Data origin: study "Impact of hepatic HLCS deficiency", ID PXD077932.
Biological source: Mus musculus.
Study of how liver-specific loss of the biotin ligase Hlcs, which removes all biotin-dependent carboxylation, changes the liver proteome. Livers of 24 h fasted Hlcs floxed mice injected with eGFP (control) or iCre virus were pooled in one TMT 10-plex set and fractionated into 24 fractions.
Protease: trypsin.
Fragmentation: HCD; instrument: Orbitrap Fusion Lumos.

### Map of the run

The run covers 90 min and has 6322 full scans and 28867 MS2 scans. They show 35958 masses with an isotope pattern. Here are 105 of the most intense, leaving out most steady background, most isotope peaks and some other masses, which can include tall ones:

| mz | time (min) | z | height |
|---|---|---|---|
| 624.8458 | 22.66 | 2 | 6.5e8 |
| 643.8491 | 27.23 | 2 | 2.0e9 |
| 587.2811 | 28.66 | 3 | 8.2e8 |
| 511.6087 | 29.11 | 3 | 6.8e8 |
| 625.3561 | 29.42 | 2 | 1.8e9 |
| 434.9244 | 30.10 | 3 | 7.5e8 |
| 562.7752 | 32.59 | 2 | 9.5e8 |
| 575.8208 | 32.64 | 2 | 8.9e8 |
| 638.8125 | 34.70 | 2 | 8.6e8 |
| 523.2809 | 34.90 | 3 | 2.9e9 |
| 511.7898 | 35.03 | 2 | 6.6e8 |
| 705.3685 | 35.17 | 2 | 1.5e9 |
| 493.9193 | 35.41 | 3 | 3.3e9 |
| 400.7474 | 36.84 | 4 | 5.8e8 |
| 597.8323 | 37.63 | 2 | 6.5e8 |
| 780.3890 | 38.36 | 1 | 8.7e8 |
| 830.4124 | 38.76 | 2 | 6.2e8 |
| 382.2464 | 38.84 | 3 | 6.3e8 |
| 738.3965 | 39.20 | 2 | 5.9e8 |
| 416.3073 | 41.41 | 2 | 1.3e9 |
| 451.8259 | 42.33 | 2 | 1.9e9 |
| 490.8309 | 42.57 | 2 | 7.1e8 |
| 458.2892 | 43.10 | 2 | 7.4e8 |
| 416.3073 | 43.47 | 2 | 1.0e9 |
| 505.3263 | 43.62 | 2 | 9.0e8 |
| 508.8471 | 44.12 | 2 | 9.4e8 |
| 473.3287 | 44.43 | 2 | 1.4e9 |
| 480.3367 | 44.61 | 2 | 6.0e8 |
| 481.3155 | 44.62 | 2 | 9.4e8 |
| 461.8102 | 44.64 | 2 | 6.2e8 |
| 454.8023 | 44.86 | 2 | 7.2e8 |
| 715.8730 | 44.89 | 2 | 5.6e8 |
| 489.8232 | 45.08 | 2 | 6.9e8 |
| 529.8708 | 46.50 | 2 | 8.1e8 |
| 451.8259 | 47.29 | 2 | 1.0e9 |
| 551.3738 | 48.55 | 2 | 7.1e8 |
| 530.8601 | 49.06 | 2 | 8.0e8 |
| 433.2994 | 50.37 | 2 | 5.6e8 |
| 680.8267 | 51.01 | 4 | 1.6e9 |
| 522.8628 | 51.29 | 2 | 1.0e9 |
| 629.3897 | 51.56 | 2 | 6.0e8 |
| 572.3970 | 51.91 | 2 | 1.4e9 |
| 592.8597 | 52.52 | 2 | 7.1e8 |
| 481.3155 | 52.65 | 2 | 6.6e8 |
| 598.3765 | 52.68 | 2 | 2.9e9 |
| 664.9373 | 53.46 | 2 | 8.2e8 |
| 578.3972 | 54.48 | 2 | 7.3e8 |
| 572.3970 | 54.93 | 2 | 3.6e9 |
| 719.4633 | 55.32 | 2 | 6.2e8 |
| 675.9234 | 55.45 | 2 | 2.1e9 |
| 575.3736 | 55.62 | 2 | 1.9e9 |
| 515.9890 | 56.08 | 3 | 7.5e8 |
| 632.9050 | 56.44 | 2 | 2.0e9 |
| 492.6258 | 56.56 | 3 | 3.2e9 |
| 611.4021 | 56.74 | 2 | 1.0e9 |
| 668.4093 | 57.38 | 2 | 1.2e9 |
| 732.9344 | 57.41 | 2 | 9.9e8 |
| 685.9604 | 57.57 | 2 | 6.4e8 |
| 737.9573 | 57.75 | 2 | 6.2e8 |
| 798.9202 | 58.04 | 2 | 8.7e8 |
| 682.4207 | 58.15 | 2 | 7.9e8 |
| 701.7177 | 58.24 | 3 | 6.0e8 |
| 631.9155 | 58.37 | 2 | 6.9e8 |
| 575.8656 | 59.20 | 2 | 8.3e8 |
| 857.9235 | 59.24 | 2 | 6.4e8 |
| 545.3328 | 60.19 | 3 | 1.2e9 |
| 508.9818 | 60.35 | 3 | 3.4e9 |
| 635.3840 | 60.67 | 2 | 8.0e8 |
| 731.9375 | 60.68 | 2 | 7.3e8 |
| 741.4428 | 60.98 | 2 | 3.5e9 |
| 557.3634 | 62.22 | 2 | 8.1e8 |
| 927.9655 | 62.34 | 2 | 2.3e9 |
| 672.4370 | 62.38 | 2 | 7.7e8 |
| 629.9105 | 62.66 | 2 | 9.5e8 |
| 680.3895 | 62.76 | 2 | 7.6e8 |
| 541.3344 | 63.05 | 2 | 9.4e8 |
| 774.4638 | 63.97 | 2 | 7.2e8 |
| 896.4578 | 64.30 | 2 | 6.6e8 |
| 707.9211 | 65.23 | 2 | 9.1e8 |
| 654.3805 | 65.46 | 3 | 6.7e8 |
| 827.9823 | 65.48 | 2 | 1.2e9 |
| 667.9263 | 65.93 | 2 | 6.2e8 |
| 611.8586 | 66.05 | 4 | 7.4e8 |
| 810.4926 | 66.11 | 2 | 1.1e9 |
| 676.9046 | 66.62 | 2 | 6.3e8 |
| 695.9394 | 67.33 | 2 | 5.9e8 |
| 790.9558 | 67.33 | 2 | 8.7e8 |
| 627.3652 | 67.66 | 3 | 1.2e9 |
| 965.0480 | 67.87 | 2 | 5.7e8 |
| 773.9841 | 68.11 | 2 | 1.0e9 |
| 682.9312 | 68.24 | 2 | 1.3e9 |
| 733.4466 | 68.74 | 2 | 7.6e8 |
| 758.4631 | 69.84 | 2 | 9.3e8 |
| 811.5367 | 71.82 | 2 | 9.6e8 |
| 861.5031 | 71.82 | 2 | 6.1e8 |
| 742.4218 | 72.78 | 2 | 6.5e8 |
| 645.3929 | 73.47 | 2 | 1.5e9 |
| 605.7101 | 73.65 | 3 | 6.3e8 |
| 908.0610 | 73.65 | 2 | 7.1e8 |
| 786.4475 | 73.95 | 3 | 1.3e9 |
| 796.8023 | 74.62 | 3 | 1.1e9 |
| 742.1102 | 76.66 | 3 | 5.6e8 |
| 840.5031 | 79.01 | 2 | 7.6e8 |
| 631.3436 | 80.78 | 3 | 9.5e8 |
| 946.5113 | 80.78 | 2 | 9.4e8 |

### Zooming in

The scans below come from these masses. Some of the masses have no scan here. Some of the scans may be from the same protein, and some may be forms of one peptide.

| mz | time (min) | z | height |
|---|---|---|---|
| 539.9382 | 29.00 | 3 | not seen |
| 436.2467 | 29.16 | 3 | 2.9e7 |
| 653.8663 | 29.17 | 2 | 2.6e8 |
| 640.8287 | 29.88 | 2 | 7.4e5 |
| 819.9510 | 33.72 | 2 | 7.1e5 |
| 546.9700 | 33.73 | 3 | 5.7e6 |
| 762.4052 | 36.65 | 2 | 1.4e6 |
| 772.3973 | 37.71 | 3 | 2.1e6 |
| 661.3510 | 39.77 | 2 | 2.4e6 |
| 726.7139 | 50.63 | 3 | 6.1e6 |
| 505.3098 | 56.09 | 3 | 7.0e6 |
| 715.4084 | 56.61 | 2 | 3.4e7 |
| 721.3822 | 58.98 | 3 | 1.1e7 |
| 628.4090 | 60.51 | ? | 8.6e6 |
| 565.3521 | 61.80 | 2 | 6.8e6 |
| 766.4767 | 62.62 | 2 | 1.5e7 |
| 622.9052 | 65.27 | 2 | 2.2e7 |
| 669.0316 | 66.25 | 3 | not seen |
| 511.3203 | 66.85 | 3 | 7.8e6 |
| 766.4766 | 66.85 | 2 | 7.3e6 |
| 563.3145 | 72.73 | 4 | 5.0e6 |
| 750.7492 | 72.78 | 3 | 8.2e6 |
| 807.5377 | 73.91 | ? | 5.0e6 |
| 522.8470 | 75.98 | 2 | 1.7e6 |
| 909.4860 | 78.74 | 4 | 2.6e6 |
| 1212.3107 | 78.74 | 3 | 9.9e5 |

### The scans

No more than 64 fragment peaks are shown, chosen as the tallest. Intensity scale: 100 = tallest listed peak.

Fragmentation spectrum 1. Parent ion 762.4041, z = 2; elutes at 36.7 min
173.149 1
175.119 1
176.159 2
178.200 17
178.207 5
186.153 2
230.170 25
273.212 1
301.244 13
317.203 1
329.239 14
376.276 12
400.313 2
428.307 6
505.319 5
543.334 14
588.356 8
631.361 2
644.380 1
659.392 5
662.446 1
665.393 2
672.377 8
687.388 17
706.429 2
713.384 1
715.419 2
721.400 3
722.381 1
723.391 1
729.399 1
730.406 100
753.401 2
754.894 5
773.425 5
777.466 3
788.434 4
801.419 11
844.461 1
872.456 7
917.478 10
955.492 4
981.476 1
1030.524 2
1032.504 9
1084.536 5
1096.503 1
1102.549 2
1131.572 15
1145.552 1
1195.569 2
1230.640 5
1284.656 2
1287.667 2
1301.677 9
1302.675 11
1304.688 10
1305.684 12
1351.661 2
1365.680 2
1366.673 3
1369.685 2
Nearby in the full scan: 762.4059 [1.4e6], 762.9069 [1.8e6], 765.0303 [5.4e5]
Likeliest peptide: (tmt)-VVDEEAM(ox)EK(tmt) [0.99]
Source protein: Bifunctional peptidase and (3S)-lysyl hydroxylase Jmjd7 (Jmjd7, P0C872)
Annotated peaks: 230.17 cleaved tag, 301.24 a1+, 329.24 b1+, 376.28 y1+, 400.31 a2+, 428.31 b2+, 505.32 y2+, 543.33 b3+, 588.36 y3-CH4SO+, 644.38 a4+, 659.39 y4-CH4SO+, 672.38 b4+, 723.39 y4+, 730.41 parent-CH4SO++, 753.40 parent-H2O++, 773.43 a5+, 788.43 y5-CH4SO+, 801.42 b5+, 844.46 a6+, 872.46 b6+, 917.48 y6-CH4SO+, 955.49 b7-CH4SO+, 981.48 y6+, 1032.50 y7-CH4SO+, 1084.54 b8-CH4SO+, 1096.50 y7+, 1131.57 y8-CH4SO+, 1195.57 y8+

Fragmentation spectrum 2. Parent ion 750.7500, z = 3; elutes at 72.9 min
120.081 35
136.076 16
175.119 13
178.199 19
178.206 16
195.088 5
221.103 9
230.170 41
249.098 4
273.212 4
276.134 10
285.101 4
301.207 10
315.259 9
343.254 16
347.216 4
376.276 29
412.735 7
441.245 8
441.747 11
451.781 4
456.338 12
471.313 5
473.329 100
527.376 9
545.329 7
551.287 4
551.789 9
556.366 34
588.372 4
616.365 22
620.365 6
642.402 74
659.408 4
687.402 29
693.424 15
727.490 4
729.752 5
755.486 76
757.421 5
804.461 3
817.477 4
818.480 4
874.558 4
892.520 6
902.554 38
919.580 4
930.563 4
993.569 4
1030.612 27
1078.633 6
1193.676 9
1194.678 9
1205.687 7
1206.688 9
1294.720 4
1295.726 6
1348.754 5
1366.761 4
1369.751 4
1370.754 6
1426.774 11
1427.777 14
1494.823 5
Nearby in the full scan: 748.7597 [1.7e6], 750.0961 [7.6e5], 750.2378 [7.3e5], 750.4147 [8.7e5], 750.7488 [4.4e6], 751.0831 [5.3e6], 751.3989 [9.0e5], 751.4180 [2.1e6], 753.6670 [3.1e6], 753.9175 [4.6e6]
Likeliest peptide: (tmt)-IIADIFQYTAQHM(ox)PK(tmt) [0.99]
Source protein: Methylmalonyl-CoA mutase, mitochondrial (Mmut, P16332)
Annotated peaks: 120.08 immonium F, 136.08 immonium Y, 230.17 cleaved tag, 276.13 internal FQ, 285.10 internal HM(ox), 315.26 a1+, 343.25 b1+, 376.28 y1+, 456.34 b2+, 473.33 y2+, 527.38 b3+, 556.37 y3-CH4SO+, 620.37 y3+, 642.40 b4+, 693.42 y4-CH4SO+, 727.49 a5+, 755.49 b5+, 757.42 y4+, 874.56 a6+, 892.52 y6-CH4SO+, 902.55 b6+, 993.57 y7-CH4SO+, 1030.61 b7+, 1193.68 b8+, 1194.68 b8+ isotope, 1294.72 b9+, 1295.73 b9+ isotope

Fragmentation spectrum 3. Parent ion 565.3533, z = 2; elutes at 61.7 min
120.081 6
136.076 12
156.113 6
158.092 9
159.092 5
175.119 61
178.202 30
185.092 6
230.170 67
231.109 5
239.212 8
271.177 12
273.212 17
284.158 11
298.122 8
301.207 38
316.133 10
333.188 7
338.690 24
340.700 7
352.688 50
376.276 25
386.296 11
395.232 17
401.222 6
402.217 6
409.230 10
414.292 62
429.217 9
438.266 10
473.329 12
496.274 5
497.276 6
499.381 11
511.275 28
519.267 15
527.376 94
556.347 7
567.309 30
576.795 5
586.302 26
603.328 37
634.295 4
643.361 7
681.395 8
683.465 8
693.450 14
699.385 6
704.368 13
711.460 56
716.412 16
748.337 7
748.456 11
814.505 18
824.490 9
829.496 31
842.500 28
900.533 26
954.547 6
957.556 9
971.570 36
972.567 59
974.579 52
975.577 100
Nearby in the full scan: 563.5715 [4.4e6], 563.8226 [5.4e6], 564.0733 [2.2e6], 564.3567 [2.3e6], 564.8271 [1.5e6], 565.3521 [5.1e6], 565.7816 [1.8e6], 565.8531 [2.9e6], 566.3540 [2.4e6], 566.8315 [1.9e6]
Likeliest peptide: (tmt)-ALLPSMLR [0.99]
Source protein: 17-beta-hydroxysteroid dehydrogenase 13 (Hsd17b13, Q8VCR2)
Annotated peaks: 158.09 y1-NH3+, 175.12 y1+, 185.09 internal PS, 230.17 cleaved tag, 271.18 y2-NH3+, 273.21 a1+, 298.12 internal PSM-H2O, 301.21 b1+, 316.13 internal PSM, 386.30 a2+, 402.22 y3-NH3+, 414.29 b2+, 429.22 internal LPSM, 499.38 a3+, 527.38 b3+, 556.35 parent-H2O++, 586.30 y5-NH3+, 603.33 y5+, 683.47 a5+, 693.45 b5-H2O+, 699.39 y6-NH3+, 711.46 b5+, 716.41 y6+, 814.51 a6+, 824.49 b6-H2O+, 829.50 y7+, 842.50 b6+

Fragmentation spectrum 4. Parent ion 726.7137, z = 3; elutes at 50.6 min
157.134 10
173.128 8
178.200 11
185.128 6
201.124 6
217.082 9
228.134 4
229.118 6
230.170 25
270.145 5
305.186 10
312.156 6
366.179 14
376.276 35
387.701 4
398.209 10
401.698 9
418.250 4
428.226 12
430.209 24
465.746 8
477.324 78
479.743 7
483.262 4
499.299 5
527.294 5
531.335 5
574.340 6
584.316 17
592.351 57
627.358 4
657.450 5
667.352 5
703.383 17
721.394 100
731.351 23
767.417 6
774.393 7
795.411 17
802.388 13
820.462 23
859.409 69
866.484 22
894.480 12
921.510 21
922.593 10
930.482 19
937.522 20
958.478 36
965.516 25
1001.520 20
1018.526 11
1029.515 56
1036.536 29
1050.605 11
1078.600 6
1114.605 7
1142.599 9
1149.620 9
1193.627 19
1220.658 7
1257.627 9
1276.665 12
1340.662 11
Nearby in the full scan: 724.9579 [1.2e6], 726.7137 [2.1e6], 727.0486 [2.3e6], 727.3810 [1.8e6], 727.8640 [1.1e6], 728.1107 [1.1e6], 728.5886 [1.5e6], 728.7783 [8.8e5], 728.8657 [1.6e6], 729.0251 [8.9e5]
Likeliest peptide: VRGDVGM(ox)AGVAIDTVEDTK(tmt) [0.99]
Source protein: Methylmalonyl-CoA mutase, mitochondrial (Mmut, P16332)
Annotated peaks: 157.13 internal AI-CO, 173.13 internal TV-CO, 185.13 internal AI, 201.12 internal TV, 217.08 internal DT, 228.13 internal AGV, 229.12 internal ID, 230.17 cleaved tag, 366.18 b7++, 376.28 y1+, 401.70 b8++, 428.23 b4+, 430.21 b9++, 477.32 y2+, 479.74 b10++, 499.30 a5+, 527.29 b5+, 574.34 y3-H2O+, 584.32 b6+, 592.35 y3+, 667.35 b7-CH4SO+, 703.38 y4-H2O+, 721.39 y4+, 731.35 b7+, 774.39 a8+, 795.41 b9-CH4SO+, 802.39 b8+, 820.46 y5+, 859.41 b9+, 894.48 b10-CH4SO+, 921.51 y6+, 930.48 a10+, 958.48 b10+, 965.52 b11-CH4SO+, 1001.52 a11+, 1018.53 y7-H2O+, 1029.52 b11+, 1036.54 y7+, 1078.60 b12-CH4SO+, 1114.61 a12+, 1142.60 b12+, 1149.62 y8+, 1193.63 b13-CH4SO+, 1220.66 y9+, 1257.63 b13+, 1340.66 b14-H2O+

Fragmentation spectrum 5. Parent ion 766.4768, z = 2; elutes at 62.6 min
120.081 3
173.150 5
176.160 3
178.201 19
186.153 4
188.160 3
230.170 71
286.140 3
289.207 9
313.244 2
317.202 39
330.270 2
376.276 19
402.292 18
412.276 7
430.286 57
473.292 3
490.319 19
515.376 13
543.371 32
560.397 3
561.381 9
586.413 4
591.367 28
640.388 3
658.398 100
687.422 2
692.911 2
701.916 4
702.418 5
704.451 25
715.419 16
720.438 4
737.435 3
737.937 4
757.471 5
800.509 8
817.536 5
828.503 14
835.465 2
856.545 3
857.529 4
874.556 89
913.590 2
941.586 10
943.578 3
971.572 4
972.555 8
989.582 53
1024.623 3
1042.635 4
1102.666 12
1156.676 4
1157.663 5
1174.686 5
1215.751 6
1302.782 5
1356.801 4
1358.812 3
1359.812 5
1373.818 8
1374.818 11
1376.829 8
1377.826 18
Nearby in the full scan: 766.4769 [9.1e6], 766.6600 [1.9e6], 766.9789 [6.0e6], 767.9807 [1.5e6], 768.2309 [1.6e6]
Likeliest peptide: (tmt)-SLIN(deam)GILTNK(tmt) [0.99]
Source protein: 17-beta-hydroxysteroid dehydrogenase 13 (Hsd17b13, Q8VCR2)
Annotated peaks: 230.17 cleaved tag, 286.14 internal IN(deam)G, 289.21 a1+, 317.20 b1+, 376.28 y1+, 402.29 a2+, 412.28 b2-H2O+, 430.29 b2+, 473.29 y2-NH3+, 490.32 y2+, 515.38 a3+, 543.37 b3+, 591.37 y3+, 640.39 b4-H2O+, 658.40 b4+, 687.42 y4-NH3+, 704.45 y4+, 715.42 b5+, 757.47 parent-H2O++, 800.51 y5-NH3+, 817.54 y5+, 828.50 b6+, 856.55 y6-H2O+, 857.53 y6-NH3+, 874.56 y6+, 913.59 a7+, 941.59 b7+, 971.57 y7-H2O+, 972.56 y7-NH3+, 989.58 y7+, 1024.62 b8-H2O+, 1042.64 b8+, 1102.67 y8+, 1156.68 b9+, 1215.75 y9+

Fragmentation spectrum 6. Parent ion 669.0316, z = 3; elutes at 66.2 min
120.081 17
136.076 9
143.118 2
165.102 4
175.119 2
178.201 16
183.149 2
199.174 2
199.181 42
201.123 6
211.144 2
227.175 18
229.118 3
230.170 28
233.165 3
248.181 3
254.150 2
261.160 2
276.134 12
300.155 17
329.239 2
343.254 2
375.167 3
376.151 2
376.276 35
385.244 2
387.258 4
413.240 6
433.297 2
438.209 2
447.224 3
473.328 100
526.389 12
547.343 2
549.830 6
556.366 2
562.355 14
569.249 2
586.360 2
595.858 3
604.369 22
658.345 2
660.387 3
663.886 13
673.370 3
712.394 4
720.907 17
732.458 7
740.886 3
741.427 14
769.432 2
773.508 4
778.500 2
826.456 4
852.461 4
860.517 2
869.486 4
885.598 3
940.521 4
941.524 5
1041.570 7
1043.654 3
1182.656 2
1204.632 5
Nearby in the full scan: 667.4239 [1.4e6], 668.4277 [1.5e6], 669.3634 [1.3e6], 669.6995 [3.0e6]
Likeliest peptide: IIADIFQYTAQHMPK(tmt) [0.99]
Source protein: Methylmalonyl-CoA mutase, mitochondrial (Mmut, P16332)
Annotated peaks: 120.08 immonium F, 136.08 immonium Y, 199.18 a2+, 201.12 internal DI-CO, 227.18 b2+, 229.12 internal DI, 230.17 cleaved tag, 233.17 internal IF-CO, 261.16 internal IF, 276.13 internal FQ, 300.16 internal IAD, 376.28 y1+, 385.24 a4+, 413.24 b4+, 438.21 internal TAQH, 447.22 internal ADIF, 473.33 y2+, 586.36 y3-H2O+, 604.37 y3+, 741.43 y4+, 852.46 y5-NH3+, 869.49 y5+, 940.52 y6+, 941.52 y6+ isotope, 1041.57 y7+, 1204.63 y8+

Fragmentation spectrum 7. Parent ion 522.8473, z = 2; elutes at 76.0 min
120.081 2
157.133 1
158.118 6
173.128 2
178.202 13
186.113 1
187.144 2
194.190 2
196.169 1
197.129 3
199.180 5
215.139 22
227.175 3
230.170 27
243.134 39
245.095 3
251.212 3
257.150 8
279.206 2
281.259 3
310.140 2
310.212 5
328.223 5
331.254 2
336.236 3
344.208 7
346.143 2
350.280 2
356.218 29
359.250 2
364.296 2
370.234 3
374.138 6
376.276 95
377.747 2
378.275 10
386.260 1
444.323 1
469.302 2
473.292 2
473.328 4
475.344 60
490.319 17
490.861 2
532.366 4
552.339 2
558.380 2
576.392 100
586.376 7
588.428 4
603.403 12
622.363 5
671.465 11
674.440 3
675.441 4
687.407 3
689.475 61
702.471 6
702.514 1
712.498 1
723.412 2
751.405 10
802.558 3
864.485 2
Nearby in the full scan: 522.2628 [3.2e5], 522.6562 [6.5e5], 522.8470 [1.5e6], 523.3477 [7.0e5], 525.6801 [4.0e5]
Likeliest peptide: ILTIEVK(tmt) [0.45]; LLTLEVK(tmt) [0.45]
I/L variants: identical fragment masses.
Source protein: DnaJ homolog subfamily B member 1 (Dnajb1, Q9QYJ3) (or a close relative)
Annotated peaks, taking the likeliest candidate: 199.18 a2+, 227.18 b2+, 230.17 cleaved tag, 310.21 b3-H2O+, 328.22 b3+, 359.25 y1-NH3+, 376.28 y1+, 475.34 y2+, 552.34 b5-H2O+, 586.38 y3-H2O+

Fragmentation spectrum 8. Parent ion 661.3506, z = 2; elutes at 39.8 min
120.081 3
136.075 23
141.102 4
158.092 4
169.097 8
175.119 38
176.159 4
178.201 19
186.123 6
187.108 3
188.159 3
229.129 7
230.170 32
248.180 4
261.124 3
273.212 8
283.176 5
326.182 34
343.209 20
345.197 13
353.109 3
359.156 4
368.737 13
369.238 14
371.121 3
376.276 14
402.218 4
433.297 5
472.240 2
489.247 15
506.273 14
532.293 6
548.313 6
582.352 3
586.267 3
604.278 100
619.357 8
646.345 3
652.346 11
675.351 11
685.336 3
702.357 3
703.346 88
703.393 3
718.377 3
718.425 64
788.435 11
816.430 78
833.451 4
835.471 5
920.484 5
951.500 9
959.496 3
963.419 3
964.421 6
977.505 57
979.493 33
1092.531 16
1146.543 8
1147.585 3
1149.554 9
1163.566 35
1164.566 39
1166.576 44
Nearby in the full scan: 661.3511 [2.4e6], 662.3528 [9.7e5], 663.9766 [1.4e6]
Likeliest peptide: (tmt)-DGSDVIYPAR [0.99]
Source protein: DnaJ homolog subfamily B member 1 (Dnajb1, Q9QYJ3)
Annotated peaks: 136.08 immonium Y, 141.10 internal PA-CO, 158.09 y1-NH3+, 169.10 internal PA, 175.12 y1+, 229.13 y2-NH3+, 230.17 cleaved tag, 261.12 internal YP, 326.18 y3-NH3+, 343.21 y3+, 345.20 b1+, 359.16 internal GSDV, 402.22 b2+, 489.25 b3+, 506.27 y4+, 586.27 b4-H2O+, 604.28 b4+, 619.36 y5+, 652.35 parent-H2O++, 675.35 a5+, 685.34 b5-H2O+, 703.35 b5+, 718.43 y6+, 788.44 a6+, 816.43 b6+, 833.45 y7+, 920.48 y8+, 951.50 a7+, 959.50 y9-H2O+, 977.51 y9+, 979.49 b7+, 1147.59 b9+

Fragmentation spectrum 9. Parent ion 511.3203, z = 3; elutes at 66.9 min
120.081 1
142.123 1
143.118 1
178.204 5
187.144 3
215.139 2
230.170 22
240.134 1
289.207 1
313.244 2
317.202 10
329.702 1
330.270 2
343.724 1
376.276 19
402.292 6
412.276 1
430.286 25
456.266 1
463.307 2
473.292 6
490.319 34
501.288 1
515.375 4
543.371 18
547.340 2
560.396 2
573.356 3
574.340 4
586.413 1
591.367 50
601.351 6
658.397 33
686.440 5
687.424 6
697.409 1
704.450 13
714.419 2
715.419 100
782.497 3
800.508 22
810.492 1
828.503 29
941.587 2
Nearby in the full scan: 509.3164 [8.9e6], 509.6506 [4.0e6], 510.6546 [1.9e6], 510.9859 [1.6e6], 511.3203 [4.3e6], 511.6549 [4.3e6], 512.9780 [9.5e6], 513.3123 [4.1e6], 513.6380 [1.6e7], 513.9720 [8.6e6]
Same neutral mass as scan 5, in a different charge state, but 4 min later. Recurring here: that scan's b4+, b5+, b6+, b7+, y1+, y2+, y3+ and y4+.
Likeliest peptide: (tmt)-SLIN(deam)GILTNK(tmt) [0.99]
Source protein: 17-beta-hydroxysteroid dehydrogenase 13 (Hsd17b13, Q8VCR2)
Annotated peaks: 187.14 internal LT-CO, 215.14 internal LT, 230.17 cleaved tag, 289.21 a1+, 317.20 b1+, 343.72 y4-H2O++, 376.28 y1+, 402.29 a2+, 412.28 b2-H2O+, 430.29 b2+, 473.29 y2-NH3+, 490.32 y2+, 515.38 a3+, 543.37 b3+, 573.36 y3-H2O+, 574.34 y3-NH3+, 591.37 y3+, 658.40 b4+, 686.44 y4-H2O+, 687.42 y4-NH3+, 697.41 b5-H2O+, 704.45 y4+, 715.42 b5+, 800.51 y5-NH3+, 810.49 b6-H2O+, 828.50 b6+, 941.59 b7+

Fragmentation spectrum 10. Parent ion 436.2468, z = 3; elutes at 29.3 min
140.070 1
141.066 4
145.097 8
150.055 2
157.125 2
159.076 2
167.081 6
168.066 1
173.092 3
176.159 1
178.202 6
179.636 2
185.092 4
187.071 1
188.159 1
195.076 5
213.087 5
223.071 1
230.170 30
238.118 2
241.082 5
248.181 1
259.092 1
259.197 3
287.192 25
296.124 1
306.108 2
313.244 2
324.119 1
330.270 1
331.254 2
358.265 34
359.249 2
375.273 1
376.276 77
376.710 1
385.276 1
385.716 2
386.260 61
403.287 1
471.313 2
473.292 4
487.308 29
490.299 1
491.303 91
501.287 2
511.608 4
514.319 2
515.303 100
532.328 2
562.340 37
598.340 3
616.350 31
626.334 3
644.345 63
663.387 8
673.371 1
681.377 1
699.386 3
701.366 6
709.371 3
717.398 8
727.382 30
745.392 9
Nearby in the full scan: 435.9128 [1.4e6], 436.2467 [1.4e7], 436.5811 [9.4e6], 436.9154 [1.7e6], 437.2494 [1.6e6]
Likeliest peptide: (tmt)-GVEETADK(tmt) [0.99]
Source protein: 17-beta-hydroxysteroid dehydrogenase 13 (Hsd17b13, Q8VCR2)
Annotated peaks: 145.10 internal TA-CO, 159.08 internal AD-CO, 173.09 internal TA, 187.07 internal AD, 230.17 cleaved tag, 241.08 internal EE-H2O, 259.09 internal EE, 259.20 a1+, 287.19 b1+, 358.27 a2+, 359.25 y1-NH3+, 376.28 y1+, 386.26 b2+, 473.29 y2-H2O+, 487.31 a3+, 491.30 y2+, 515.30 b3+, 562.34 y3+, 616.35 a4+, 626.33 b4-H2O+, 644.35 b4+, 663.39 y4+, 717.40 a5+, 727.38 b5-H2O+, 745.39 b5+

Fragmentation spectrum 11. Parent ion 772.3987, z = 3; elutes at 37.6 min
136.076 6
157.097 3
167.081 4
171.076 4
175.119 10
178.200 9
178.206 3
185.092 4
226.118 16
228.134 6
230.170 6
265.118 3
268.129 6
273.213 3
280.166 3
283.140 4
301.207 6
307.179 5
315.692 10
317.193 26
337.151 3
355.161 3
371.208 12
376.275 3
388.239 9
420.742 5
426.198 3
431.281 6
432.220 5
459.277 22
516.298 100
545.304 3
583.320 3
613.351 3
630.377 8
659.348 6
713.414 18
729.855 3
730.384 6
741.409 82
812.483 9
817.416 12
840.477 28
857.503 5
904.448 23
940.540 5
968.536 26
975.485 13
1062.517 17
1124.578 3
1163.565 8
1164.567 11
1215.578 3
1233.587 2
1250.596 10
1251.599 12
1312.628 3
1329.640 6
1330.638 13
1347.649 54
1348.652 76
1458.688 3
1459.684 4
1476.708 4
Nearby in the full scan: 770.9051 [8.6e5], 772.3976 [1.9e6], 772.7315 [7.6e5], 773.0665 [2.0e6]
Likeliest peptide: (tmt)-ASAGPQVQPSTSASSANLDAAR [0.99]
Source protein: Zinc finger protein 830 (Znf830, Q8R1N0)
Annotated peaks: 157.10 internal PS-CO, 167.08 internal PS-H2O, 175.12 y1+, 185.09 internal PS, 226.12 internal PQ, 228.13 internal QV, 230.17 cleaved tag, 273.21 a1+, 283.14 internal GPQ, 301.21 b1+, 317.19 y3+, 388.24 b2+, 431.28 a3+, 432.22 y4+, 459.28 b3+, 516.30 b4+, 545.30 y5+, 613.35 b5+, 659.35 y6+, 713.41 a6+, 730.38 y7+, 741.41 b6+, 812.48 a7+, 817.42 y8+, 840.48 b7+, 904.45 y9+, 940.54 a8+, 968.54 b8+, 975.49 y10+, 1062.52 y11+, 1163.57 y12+, 1164.57 y12+ isotope, 1250.60 y13+, 1251.60 y13+ isotope, 1329.64 y14-H2O+, 1347.65 y14+, 1348.65 y14+ isotope, 1458.69 y15-NH3+, 1459.68 y15-NH3+ isotope

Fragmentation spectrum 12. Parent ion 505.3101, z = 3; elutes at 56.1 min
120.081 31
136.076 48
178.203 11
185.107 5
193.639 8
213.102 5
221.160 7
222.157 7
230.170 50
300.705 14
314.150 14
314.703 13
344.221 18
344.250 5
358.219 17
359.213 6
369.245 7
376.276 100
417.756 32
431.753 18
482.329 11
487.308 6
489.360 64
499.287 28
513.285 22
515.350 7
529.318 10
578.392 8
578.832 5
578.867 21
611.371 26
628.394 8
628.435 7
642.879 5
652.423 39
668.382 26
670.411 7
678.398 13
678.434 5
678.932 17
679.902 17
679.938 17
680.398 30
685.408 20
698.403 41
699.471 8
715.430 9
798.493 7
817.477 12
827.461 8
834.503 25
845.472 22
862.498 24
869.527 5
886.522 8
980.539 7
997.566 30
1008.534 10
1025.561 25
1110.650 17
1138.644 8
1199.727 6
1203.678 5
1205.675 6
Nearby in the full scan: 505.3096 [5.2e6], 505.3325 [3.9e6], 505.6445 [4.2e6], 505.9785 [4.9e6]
Likeliest peptide: (tmt)-RLESFYIK(tmt) [0.99]
Source protein: Beta-hexosaminidase subunit beta (Hexb, P20060)
Annotated peaks: 120.08 immonium F, 136.08 immonium Y, 193.64 b1++, 230.17 cleaved tag, 314.70 b3++, 358.22 b4++, 376.28 y1+, 431.75 b5++, 482.33 b2-NH3+, 489.36 y2+, 513.29 b6++, 611.37 b3-NH3+, 628.39 b3+, 652.42 y3+, 698.40 b4-NH3+, 715.43 b4+, 834.50 a5+, 845.47 b5-NH3+, 862.50 b5+, 886.52 y5+, 997.57 a6+, 1008.53 b6-NH3+, 1025.56 b6+, 1110.65 a7+, 1138.64 b7+

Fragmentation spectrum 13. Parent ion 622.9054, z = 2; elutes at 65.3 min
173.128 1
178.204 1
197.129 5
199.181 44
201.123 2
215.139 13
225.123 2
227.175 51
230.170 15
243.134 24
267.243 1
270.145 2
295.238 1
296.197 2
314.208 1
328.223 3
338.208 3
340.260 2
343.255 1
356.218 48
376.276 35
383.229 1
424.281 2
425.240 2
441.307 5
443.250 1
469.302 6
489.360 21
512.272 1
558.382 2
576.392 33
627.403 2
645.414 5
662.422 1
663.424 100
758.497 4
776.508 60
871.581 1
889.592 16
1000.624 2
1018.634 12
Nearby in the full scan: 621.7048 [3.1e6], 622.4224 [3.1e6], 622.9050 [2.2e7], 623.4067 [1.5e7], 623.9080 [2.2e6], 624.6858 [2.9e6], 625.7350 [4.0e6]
Likeliest peptide: ILEIISSLK(tmt) [0.99]
Source protein: Beta-hexosaminidase subunit beta (Hexb, P20060)
Annotated peaks: 173.13 internal IS-CO, 199.18 a2+, 201.12 internal IS, 215.14 internal LE-CO, 225.12 internal LE-H2O, 227.18 b2+, 230.17 cleaved tag, 243.13 internal LE, 296.20 internal IIS-H2O, 314.21 internal IIS, 328.22 a3+, 338.21 b3-H2O+, 356.22 b3+, 376.28 y1+, 441.31 a4+, 443.25 internal EIIS, 469.30 b4+, 489.36 y2+, 558.38 y3-H2O+, 576.39 y3+, 645.41 y4-H2O+, 663.42 y4+, 758.50 y5-H2O+, 776.51 y5+, 871.58 y6-H2O+, 889.59 y6+, 1000.62 y7-H2O+, 1018.63 y7+

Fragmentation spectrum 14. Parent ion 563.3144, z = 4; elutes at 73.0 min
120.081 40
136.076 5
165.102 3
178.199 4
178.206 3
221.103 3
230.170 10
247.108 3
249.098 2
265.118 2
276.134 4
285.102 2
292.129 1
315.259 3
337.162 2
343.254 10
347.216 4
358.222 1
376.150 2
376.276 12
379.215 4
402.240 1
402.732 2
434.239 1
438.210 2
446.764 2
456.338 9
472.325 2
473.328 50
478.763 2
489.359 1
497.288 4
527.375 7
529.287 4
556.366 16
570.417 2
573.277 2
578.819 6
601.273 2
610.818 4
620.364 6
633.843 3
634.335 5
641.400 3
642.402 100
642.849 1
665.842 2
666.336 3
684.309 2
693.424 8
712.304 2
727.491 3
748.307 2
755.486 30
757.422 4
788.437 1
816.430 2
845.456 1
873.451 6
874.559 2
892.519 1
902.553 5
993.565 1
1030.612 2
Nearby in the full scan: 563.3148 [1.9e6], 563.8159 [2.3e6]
Same neutral mass as scan 2, in a different charge state and at about the same time. Recurring here: scan 2's b4+, b5+, b6+, b7+, y1+, y2+, y3+ and y4+.
Likeliest peptide: (tmt)-IIADIFQYTAQHM(ox)PK(tmt) [0.99]
Source protein: Methylmalonyl-CoA mutase, mitochondrial (Mmut, P16332)
Annotated peaks: 120.08 immonium F, 136.08 immonium Y, 230.17 cleaved tag, 247.11 internal YT-H2O, 265.12 internal YT, 276.13 internal FQ, 285.10 internal HM(ox), 292.13 internal QY, 315.26 a1+, 337.16 internal AQH, 343.25 b1+, 347.22 y4-CH4SO++, 376.28 y1+, 379.22 y4++, 438.21 internal TAQH, 446.76 y6-CH4SO++, 456.34 b2+, 473.33 y2+, 478.76 y6++, 497.29 y7-CH4SO++, 527.38 b3+, 529.29 y7++, 556.37 y3-CH4SO+, 578.82 y8-CH4SO++, 610.82 y8++, 620.36 y3+, 642.40 b4+, 665.84 y9-H2O++, 666.34 y9-NH3++, 693.42 y4-CH4SO+, 727.49 a5+, 755.49 b5+, 757.42 y4+, 874.56 a6+, 892.52 y6-CH4SO+, 902.55 b6+, 993.57 y7-CH4SO+, 1030.61 b7+

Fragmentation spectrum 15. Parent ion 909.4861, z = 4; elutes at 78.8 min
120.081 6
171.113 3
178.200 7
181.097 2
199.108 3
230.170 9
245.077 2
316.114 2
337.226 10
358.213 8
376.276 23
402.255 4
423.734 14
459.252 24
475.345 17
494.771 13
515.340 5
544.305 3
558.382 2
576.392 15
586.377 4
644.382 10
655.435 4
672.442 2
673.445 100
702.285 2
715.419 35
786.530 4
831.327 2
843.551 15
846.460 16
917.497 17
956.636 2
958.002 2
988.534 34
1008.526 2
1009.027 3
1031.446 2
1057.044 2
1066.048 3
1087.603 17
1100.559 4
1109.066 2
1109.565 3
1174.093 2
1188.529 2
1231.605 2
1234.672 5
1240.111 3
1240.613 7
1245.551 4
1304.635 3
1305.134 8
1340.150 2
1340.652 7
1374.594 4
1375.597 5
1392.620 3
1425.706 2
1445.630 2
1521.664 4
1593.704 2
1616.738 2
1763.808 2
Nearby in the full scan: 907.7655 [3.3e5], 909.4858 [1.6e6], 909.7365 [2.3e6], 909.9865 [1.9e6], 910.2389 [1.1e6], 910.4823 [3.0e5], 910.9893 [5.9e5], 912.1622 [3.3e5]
Likeliest peptide: (tmt)-TAIEAMAAVFGGTQSLHTNSFDEALGLPTVK(tmt) [0.99]
Source protein: Methylmalonyl-CoA mutase, mitochondrial (Mmut, P16332)
Annotated peaks: 120.08 immonium F, 171.11 internal AV, 181.10 internal PT-H2O, 199.11 internal PT, 230.17 cleaved tag, 245.08 internal DE, 316.11 internal DEA, 337.23 y4++, 376.28 y1+, 402.26 b2+, 475.35 y2+, 515.34 b3+, 558.38 y3-H2O+, 576.39 y3+, 644.38 b4+, 655.44 y4-H2O+, 673.45 y4+, 715.42 b5+, 786.53 y5+, 843.55 y6+, 846.46 b6+, 917.50 b7+, 956.64 y7+, 958.00 b17++, 988.53 b8+, 1008.53 b18++, 1009.03 b18++ isotope, 1087.60 b9+, 1100.56 b20-NH3++, 1109.07 b20++, 1109.57 b20++ isotope, 1174.09 b21-NH3++, 1231.61 b22-NH3++, 1234.67 b10+, 1240.11 b22++, 1240.61 b22++ isotope, 1304.64 b23++, 1305.13 b23++ isotope, 1340.15 b24++

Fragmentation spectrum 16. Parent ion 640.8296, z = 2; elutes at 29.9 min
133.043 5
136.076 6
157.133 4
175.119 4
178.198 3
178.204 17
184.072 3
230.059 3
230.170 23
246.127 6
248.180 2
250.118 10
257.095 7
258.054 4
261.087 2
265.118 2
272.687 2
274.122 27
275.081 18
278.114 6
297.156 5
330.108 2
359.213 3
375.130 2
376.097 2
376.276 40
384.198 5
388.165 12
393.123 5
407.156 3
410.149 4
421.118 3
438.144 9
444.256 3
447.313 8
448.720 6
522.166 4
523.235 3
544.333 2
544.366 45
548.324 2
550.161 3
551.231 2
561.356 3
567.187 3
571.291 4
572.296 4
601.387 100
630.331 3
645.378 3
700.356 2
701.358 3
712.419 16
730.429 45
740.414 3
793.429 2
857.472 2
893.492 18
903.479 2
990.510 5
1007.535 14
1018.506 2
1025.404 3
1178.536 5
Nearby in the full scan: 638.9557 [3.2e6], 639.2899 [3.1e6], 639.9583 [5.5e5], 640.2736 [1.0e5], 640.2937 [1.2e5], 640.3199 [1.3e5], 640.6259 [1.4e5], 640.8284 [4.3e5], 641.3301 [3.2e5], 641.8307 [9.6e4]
Likeliest peptide: IC(cam)NYEGPAK(tmt) [0.99]
Source protein: Nuclear factor NF-kappa-B p100 subunit (Nfkb2, Q9WTK5)
Annotated peaks: 133.04 immonium C(cam), 136.08 immonium Y, 230.17 cleaved tag, 246.13 a2+, 250.12 internal NY-CO, 274.12 b2+, 275.08 internal C(cam)N, 278.11 internal NY, 376.28 y1+, 388.17 b3+, 407.16 internal NYE, 438.14 internal C(cam)NY, 447.31 y2+, 523.24 a4+, 544.37 y3+, 551.23 b4+, 567.19 internal C(cam)NYE, 601.39 y4+, 712.42 y5-H2O+, 730.43 y5+, 893.49 y6+, 990.51 y7-NH3+, 1007.54 y7+

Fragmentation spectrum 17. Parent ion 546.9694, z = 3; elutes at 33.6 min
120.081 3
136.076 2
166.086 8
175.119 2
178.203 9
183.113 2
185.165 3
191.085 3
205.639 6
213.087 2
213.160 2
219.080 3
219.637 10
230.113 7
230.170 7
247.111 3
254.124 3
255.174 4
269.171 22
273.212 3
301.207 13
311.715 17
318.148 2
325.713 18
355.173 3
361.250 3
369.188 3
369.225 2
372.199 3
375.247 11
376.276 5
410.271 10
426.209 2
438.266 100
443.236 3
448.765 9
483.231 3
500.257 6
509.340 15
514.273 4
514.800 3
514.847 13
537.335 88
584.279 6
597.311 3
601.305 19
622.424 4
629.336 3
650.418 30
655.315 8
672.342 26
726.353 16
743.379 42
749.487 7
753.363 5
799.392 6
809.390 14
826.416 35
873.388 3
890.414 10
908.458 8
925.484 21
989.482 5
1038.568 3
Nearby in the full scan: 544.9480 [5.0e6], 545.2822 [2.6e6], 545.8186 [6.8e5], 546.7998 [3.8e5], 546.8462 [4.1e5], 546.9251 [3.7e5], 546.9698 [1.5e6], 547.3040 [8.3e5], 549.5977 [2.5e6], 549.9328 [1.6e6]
Likeliest peptide: (tmt)-AHVIVM(ox)AATNRPN [0.99]
Source protein: Transitional endoplasmic reticulum ATPase (Vcp, Q01853)
Annotated peaks: 185.17 internal VI-CO, 191.09 internal M(ox)A-CO, 213.09 y2-NH3+, 213.16 internal VI, 219.08 internal M(ox)A, 219.64 b2++, 230.11 y2+, 230.17 cleaved tag, 247.11 internal VM(ox), 269.17 b3++, 273.21 a1+, 301.21 b1+, 318.15 internal VM(ox)A, 325.71 b4++, 369.19 y3-NH3+, 372.20 internal TNR, 375.25 b5++, 410.27 a2+, 438.27 b2+, 443.24 internal ATNR, 448.77 b6++, 483.23 y4-NH3+, 500.26 y4+, 509.34 a3+, 537.34 b3+, 584.28 y5-NH3+, 601.31 y5+, 622.42 a4+, 650.42 b4+, 655.32 y6-NH3+, 672.34 y6+, 726.35 y7-NH3+, 743.38 y7+, 749.49 b5+, 826.42 y8-CH4SO+, 873.39 y8-NH3+, 890.41 y8+, 925.48 y9-CH4SO+, 989.48 y9+, 1038.57 y10-CH4SO+

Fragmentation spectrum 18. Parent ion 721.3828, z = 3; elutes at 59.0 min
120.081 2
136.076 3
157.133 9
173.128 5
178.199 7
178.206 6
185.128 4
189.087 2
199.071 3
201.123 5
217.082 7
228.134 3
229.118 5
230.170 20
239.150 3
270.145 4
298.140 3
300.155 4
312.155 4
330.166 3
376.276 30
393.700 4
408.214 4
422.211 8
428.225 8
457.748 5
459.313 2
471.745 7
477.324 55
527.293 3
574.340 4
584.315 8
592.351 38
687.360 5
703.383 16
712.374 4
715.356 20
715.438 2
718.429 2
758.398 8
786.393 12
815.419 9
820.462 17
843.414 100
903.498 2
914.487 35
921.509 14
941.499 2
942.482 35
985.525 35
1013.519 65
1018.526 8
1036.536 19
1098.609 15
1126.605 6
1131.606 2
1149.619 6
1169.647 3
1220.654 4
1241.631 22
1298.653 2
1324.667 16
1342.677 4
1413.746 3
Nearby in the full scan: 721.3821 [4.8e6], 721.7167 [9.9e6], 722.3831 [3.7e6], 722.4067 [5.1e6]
Against scan 4, this peptide measures about 15.99 Da lighter. Shared peaks include that scan's y1+, y2+, y3+, y5+, y6+, y7+, y8+ and y9+. Moved by the same mass, divided by the ion's charge: scan 4's b7+ to 715.36, b8+ to 786.39, b8++ to 393.70, b9+ to 843.41, b9++ to 422.21.
Likeliest peptide: VRGDVGMAGVAIDTVEDTK(tmt) [0.99]
Source protein: Methylmalonyl-CoA mutase, mitochondrial (Mmut, P16332)
Annotated peaks: 120.08 b2-NH3++, 157.13 internal AI-CO, 173.13 internal TV-CO, 185.13 internal AI, 189.09 internal DT-CO, 199.07 internal DT-H2O, 201.12 internal TV, 217.08 internal DT, 228.13 internal AGV, 229.12 internal ID, 230.17 cleaved tag, 239.15 b2-NH3+, 300.16 internal AID, 312.16 internal IDT-H2O, 330.17 internal IDT, 376.28 y1+, 393.70 b8++, 422.21 b9++, 428.23 b4+, 459.31 y2-H2O+, 471.75 b10++, 477.32 y2+, 527.29 b5+, 574.34 y3-H2O+, 584.32 b6+, 592.35 y3+, 687.36 a7+, 703.38 y4-H2O+, 712.37 b15-H2O++, 715.36 b7+, 758.40 a8+, 786.39 b8+, 815.42 a9+, 820.46 y5+, 843.41 b9+, 903.50 y6-H2O+, 914.49 a10+, 921.51 y6+, 942.48 b10+, 985.53 a11+, 1013.52 b11+, 1018.53 y7-H2O+, 1036.54 y7+, 1098.61 a12+, 1126.61 b12+, 1131.61 y8-H2O+, 1149.62 y8+, 1220.65 y9+, 1241.63 b13+, 1324.67 b14-H2O+, 1342.68 b14+

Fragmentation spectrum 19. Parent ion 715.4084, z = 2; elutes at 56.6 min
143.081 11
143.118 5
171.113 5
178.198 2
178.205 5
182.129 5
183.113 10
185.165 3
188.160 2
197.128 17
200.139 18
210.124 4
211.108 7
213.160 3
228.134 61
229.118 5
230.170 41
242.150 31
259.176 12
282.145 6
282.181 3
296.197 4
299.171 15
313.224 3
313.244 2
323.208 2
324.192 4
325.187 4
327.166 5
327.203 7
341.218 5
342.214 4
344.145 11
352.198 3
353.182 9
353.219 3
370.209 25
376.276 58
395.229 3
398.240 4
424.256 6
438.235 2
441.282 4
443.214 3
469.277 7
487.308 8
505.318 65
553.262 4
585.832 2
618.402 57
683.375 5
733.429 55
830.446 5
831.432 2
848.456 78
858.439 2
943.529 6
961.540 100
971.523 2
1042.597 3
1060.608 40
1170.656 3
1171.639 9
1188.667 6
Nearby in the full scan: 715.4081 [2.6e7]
Likeliest peptide: AAVQVLDDIEK(tmt) [0.99]
Source protein: Methylmalonyl-CoA mutase, mitochondrial (Mmut, P16332)
Annotated peaks: 143.08 b2+, 143.12 internal AV-CO, 171.11 internal AV, 185.17 internal VL-CO, 200.14 internal VQ-CO, 213.16 internal VL, 228.13 internal VQ, 229.12 internal LD, 230.17 cleaved tag, 242.15 b3+, 299.17 internal AVQ, 327.20 internal VQV, 341.22 internal QVL, 342.21 a4+, 344.15 internal LDD, 352.20 b4-H2O+, 353.18 b4-NH3+, 370.21 b4+, 376.28 y1+, 398.24 internal AVQV, 441.28 a5+, 443.21 internal VLDD, 469.28 b5+, 487.31 y2-H2O+, 505.32 y2+, 585.83 y8-H2O++, 618.40 y3+, 733.43 y4+, 830.45 y5-H2O+, 831.43 y5-NH3+, 848.46 y5+, 943.53 y6-H2O+, 961.54 y6+, 1042.60 y7-H2O+, 1060.61 y7+, 1170.66 y8-H2O+, 1171.64 y8-NH3+, 1188.67 y8+

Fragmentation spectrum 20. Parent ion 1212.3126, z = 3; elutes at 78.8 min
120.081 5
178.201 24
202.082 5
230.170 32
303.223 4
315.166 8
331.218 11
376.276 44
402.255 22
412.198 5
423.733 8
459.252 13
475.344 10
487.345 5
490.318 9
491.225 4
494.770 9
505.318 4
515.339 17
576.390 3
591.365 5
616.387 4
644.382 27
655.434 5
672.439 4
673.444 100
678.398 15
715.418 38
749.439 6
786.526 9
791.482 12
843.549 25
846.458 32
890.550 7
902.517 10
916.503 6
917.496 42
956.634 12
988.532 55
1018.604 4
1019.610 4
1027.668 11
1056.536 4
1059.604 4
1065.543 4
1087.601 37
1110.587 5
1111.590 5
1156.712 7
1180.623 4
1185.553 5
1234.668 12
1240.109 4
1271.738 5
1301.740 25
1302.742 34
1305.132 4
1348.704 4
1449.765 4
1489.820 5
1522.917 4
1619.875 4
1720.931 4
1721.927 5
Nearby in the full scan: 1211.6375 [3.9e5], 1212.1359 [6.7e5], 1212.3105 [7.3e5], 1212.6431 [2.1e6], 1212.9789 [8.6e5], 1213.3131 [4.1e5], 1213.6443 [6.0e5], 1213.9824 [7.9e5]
Same neutral mass as scan 15, at another charge and at about the same time. The peaks in common include scan 15's b22++, y1+, y2+, y3+, y4+, y5+, y6+ and y7+.
Likeliest peptide: (tmt)-TAIEAMAAVFGGTQSLHTNSFDEALGLPTVK(tmt) [0.99]
Source protein: Methylmalonyl-CoA mutase, mitochondrial (Mmut, P16332)
Annotated peaks: 120.08 immonium F, 202.08 internal NS, 230.17 cleaved tag, 303.22 a1+, 331.22 b1+, 376.28 y1+, 402.26 b2+, 475.34 y2+, 487.35 a3+, 515.34 b3+, 576.39 y3+, 616.39 a4+, 644.38 b4+, 655.43 y4-H2O+, 673.44 y4+, 715.42 b5+, 786.53 y5+, 843.55 y6+, 846.46 b6+, 917.50 b7+, 956.63 y7+, 988.53 b8+, 1027.67 y8+, 1056.54 b19-H2O++, 1059.60 a9+, 1065.54 b19++, 1087.60 b9+, 1156.71 y9+, 1234.67 b10+, 1240.11 b22++, 1271.74 y10+, 1348.70 b12+, 1449.77 b13+, 1619.88 y13+, 1720.93 y14+, 1721.93 y14+ isotope

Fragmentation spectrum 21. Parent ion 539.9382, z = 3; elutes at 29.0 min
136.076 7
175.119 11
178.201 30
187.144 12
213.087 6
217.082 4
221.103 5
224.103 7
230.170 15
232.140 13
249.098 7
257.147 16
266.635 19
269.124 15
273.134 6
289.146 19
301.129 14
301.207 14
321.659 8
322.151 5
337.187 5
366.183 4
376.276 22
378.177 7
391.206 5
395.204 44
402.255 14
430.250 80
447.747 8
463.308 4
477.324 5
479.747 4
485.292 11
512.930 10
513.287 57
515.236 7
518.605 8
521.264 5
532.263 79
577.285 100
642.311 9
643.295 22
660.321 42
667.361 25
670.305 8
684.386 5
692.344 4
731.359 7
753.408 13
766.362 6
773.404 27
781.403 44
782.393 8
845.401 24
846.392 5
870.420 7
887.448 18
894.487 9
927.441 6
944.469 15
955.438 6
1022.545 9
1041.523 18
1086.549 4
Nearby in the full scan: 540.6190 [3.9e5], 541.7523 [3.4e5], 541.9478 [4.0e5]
Likeliest peptide: (tmt)-AEM(ox)PGNLQHYGR [0.99]
Source protein: Vacuolar fusion protein CCZ1 homolog (Ccz1, Q8C1Y8)
Annotated peaks: 136.08 immonium Y, 175.12 y1+, 230.17 cleaved tag, 232.14 y2+, 266.64 y4++, 269.12 internal PGN, 273.13 internal HY-CO, 301.13 internal HY, 301.21 b1+, 322.15 y5-NH3++, 378.18 y3-NH3+, 395.20 y3+, 402.26 a2+, 430.25 b2+, 513.29 b3-CH4SO+, 515.24 y4-NH3+, 518.61 parent-CH4SO+++, 521.26 y9++, 532.26 y4+, 577.29 b3+, 643.30 y5-NH3+, 660.32 y5+, 667.36 b5-CH4SO+, 731.36 b5+, 773.40 y6+, 781.40 b6-CH4SO+, 845.40 b6+, 870.42 y7-NH3+, 887.45 y7+, 894.49 b7-CH4SO+, 927.44 y8-NH3+, 944.47 y8+, 1022.55 b8-CH4SO+, 1041.52 y9+, 1086.55 b8+

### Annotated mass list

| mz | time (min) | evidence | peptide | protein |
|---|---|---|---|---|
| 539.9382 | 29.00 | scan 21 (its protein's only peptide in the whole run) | (tmt)-AEM(ox)PGNLQHYGR | Ccz1 (rests on one peptide) |
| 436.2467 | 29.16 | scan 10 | (tmt)-GVEETADK(tmt) | Hsd17b13 |
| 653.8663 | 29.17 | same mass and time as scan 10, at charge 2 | (tmt)-GVEETADK(tmt) | Hsd17b13 |
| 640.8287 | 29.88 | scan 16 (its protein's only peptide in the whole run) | IC(cam)NYEGPAK(tmt) | Nfkb2 (rests on one peptide) |
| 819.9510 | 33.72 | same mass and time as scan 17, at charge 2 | (tmt)-AHVIVM(ox)AATNRPN | Vcp |
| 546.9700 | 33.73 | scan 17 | (tmt)-AHVIVM(ox)AATNRPN | Vcp |
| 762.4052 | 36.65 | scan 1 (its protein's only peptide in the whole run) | (tmt)-VVDEEAM(ox)EK(tmt) | Jmjd7 (rests on one peptide) |
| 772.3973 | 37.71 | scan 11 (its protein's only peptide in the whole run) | (tmt)-ASAGPQVQPSTSASSANLDAAR | Znf830 (rests on one peptide) |
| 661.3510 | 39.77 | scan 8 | (tmt)-DGSDVIYPAR | Dnajb1 |
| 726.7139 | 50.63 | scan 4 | VRGDVGM(ox)AGVAIDTVEDTK(tmt) | Mmut |
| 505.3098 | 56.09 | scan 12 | (tmt)-RLESFYIK(tmt) | Hexb |
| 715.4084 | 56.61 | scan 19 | AAVQVLDDIEK(tmt) | Mmut |
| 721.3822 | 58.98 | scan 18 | VRGDVGMAGVAIDTVEDTK(tmt) | Mmut |
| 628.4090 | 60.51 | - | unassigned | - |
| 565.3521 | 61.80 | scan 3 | (tmt)-ALLPSMLR | Hsd17b13 |
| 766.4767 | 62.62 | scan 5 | (tmt)-SLIN(deam)GILTNK(tmt) | Hsd17b13 |
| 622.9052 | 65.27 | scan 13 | ILEIISSLK(tmt) | Hexb |
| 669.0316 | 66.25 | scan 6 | IIADIFQYTAQHMPK(tmt) | Mmut |
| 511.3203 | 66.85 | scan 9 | (tmt)-SLIN(deam)GILTNK(tmt) | Hsd17b13 |
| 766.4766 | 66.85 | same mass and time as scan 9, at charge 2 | (tmt)-SLIN(deam)GILTNK(tmt) | Hsd17b13 |
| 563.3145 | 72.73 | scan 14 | (tmt)-IIADIFQYTAQHM(ox)PK(tmt) | Mmut |
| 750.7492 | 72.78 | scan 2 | (tmt)-IIADIFQYTAQHM(ox)PK(tmt) | Mmut |
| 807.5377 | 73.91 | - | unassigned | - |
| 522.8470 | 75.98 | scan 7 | ILTIEVK(tmt) (I or L uncertain) | Dnajb1 (or a close relative) |
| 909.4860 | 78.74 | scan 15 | (tmt)-TAIEAMAAVFGGTQSLHTNSFDEALGLPTVK(tmt) | Mmut |
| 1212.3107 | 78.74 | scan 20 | (tmt)-TAIEAMAAVFGGTQSLHTNSFDEALGLPTVK(tmt) | Mmut |

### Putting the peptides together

- Scans 2, 4, 6, 14, 15, 18, 19 and 20: 4 peptides of Methylmalonyl-CoA mutase, mitochondrial (Mmut, P16332). These scans cover residues 151-169, 239-253, 368-398 and 729-739 of its 748 residues.
- Scans 3, 5, 9 and 10: 3 peptides of 17-beta-hydroxysteroid dehydrogenase 13 (Hsd17b13, Q8VCR2). These scans cover residues 72-79, 154-161 and 245-254 of its 304 residues.
- Scans 7 and 8: 2 peptides of DnaJ homolog subfamily B member 1 (Dnajb1, Q9QYJ3). These scans cover residues 203-209 and 250-259 of its 340 residues. 1 of the peptides could also come from a close relative.
- Scans 12 and 13: 2 peptides of Beta-hexosaminidase subunit beta (Hexb, P20060). These scans cover residues 361-368 and 370-378 of its 536 residues.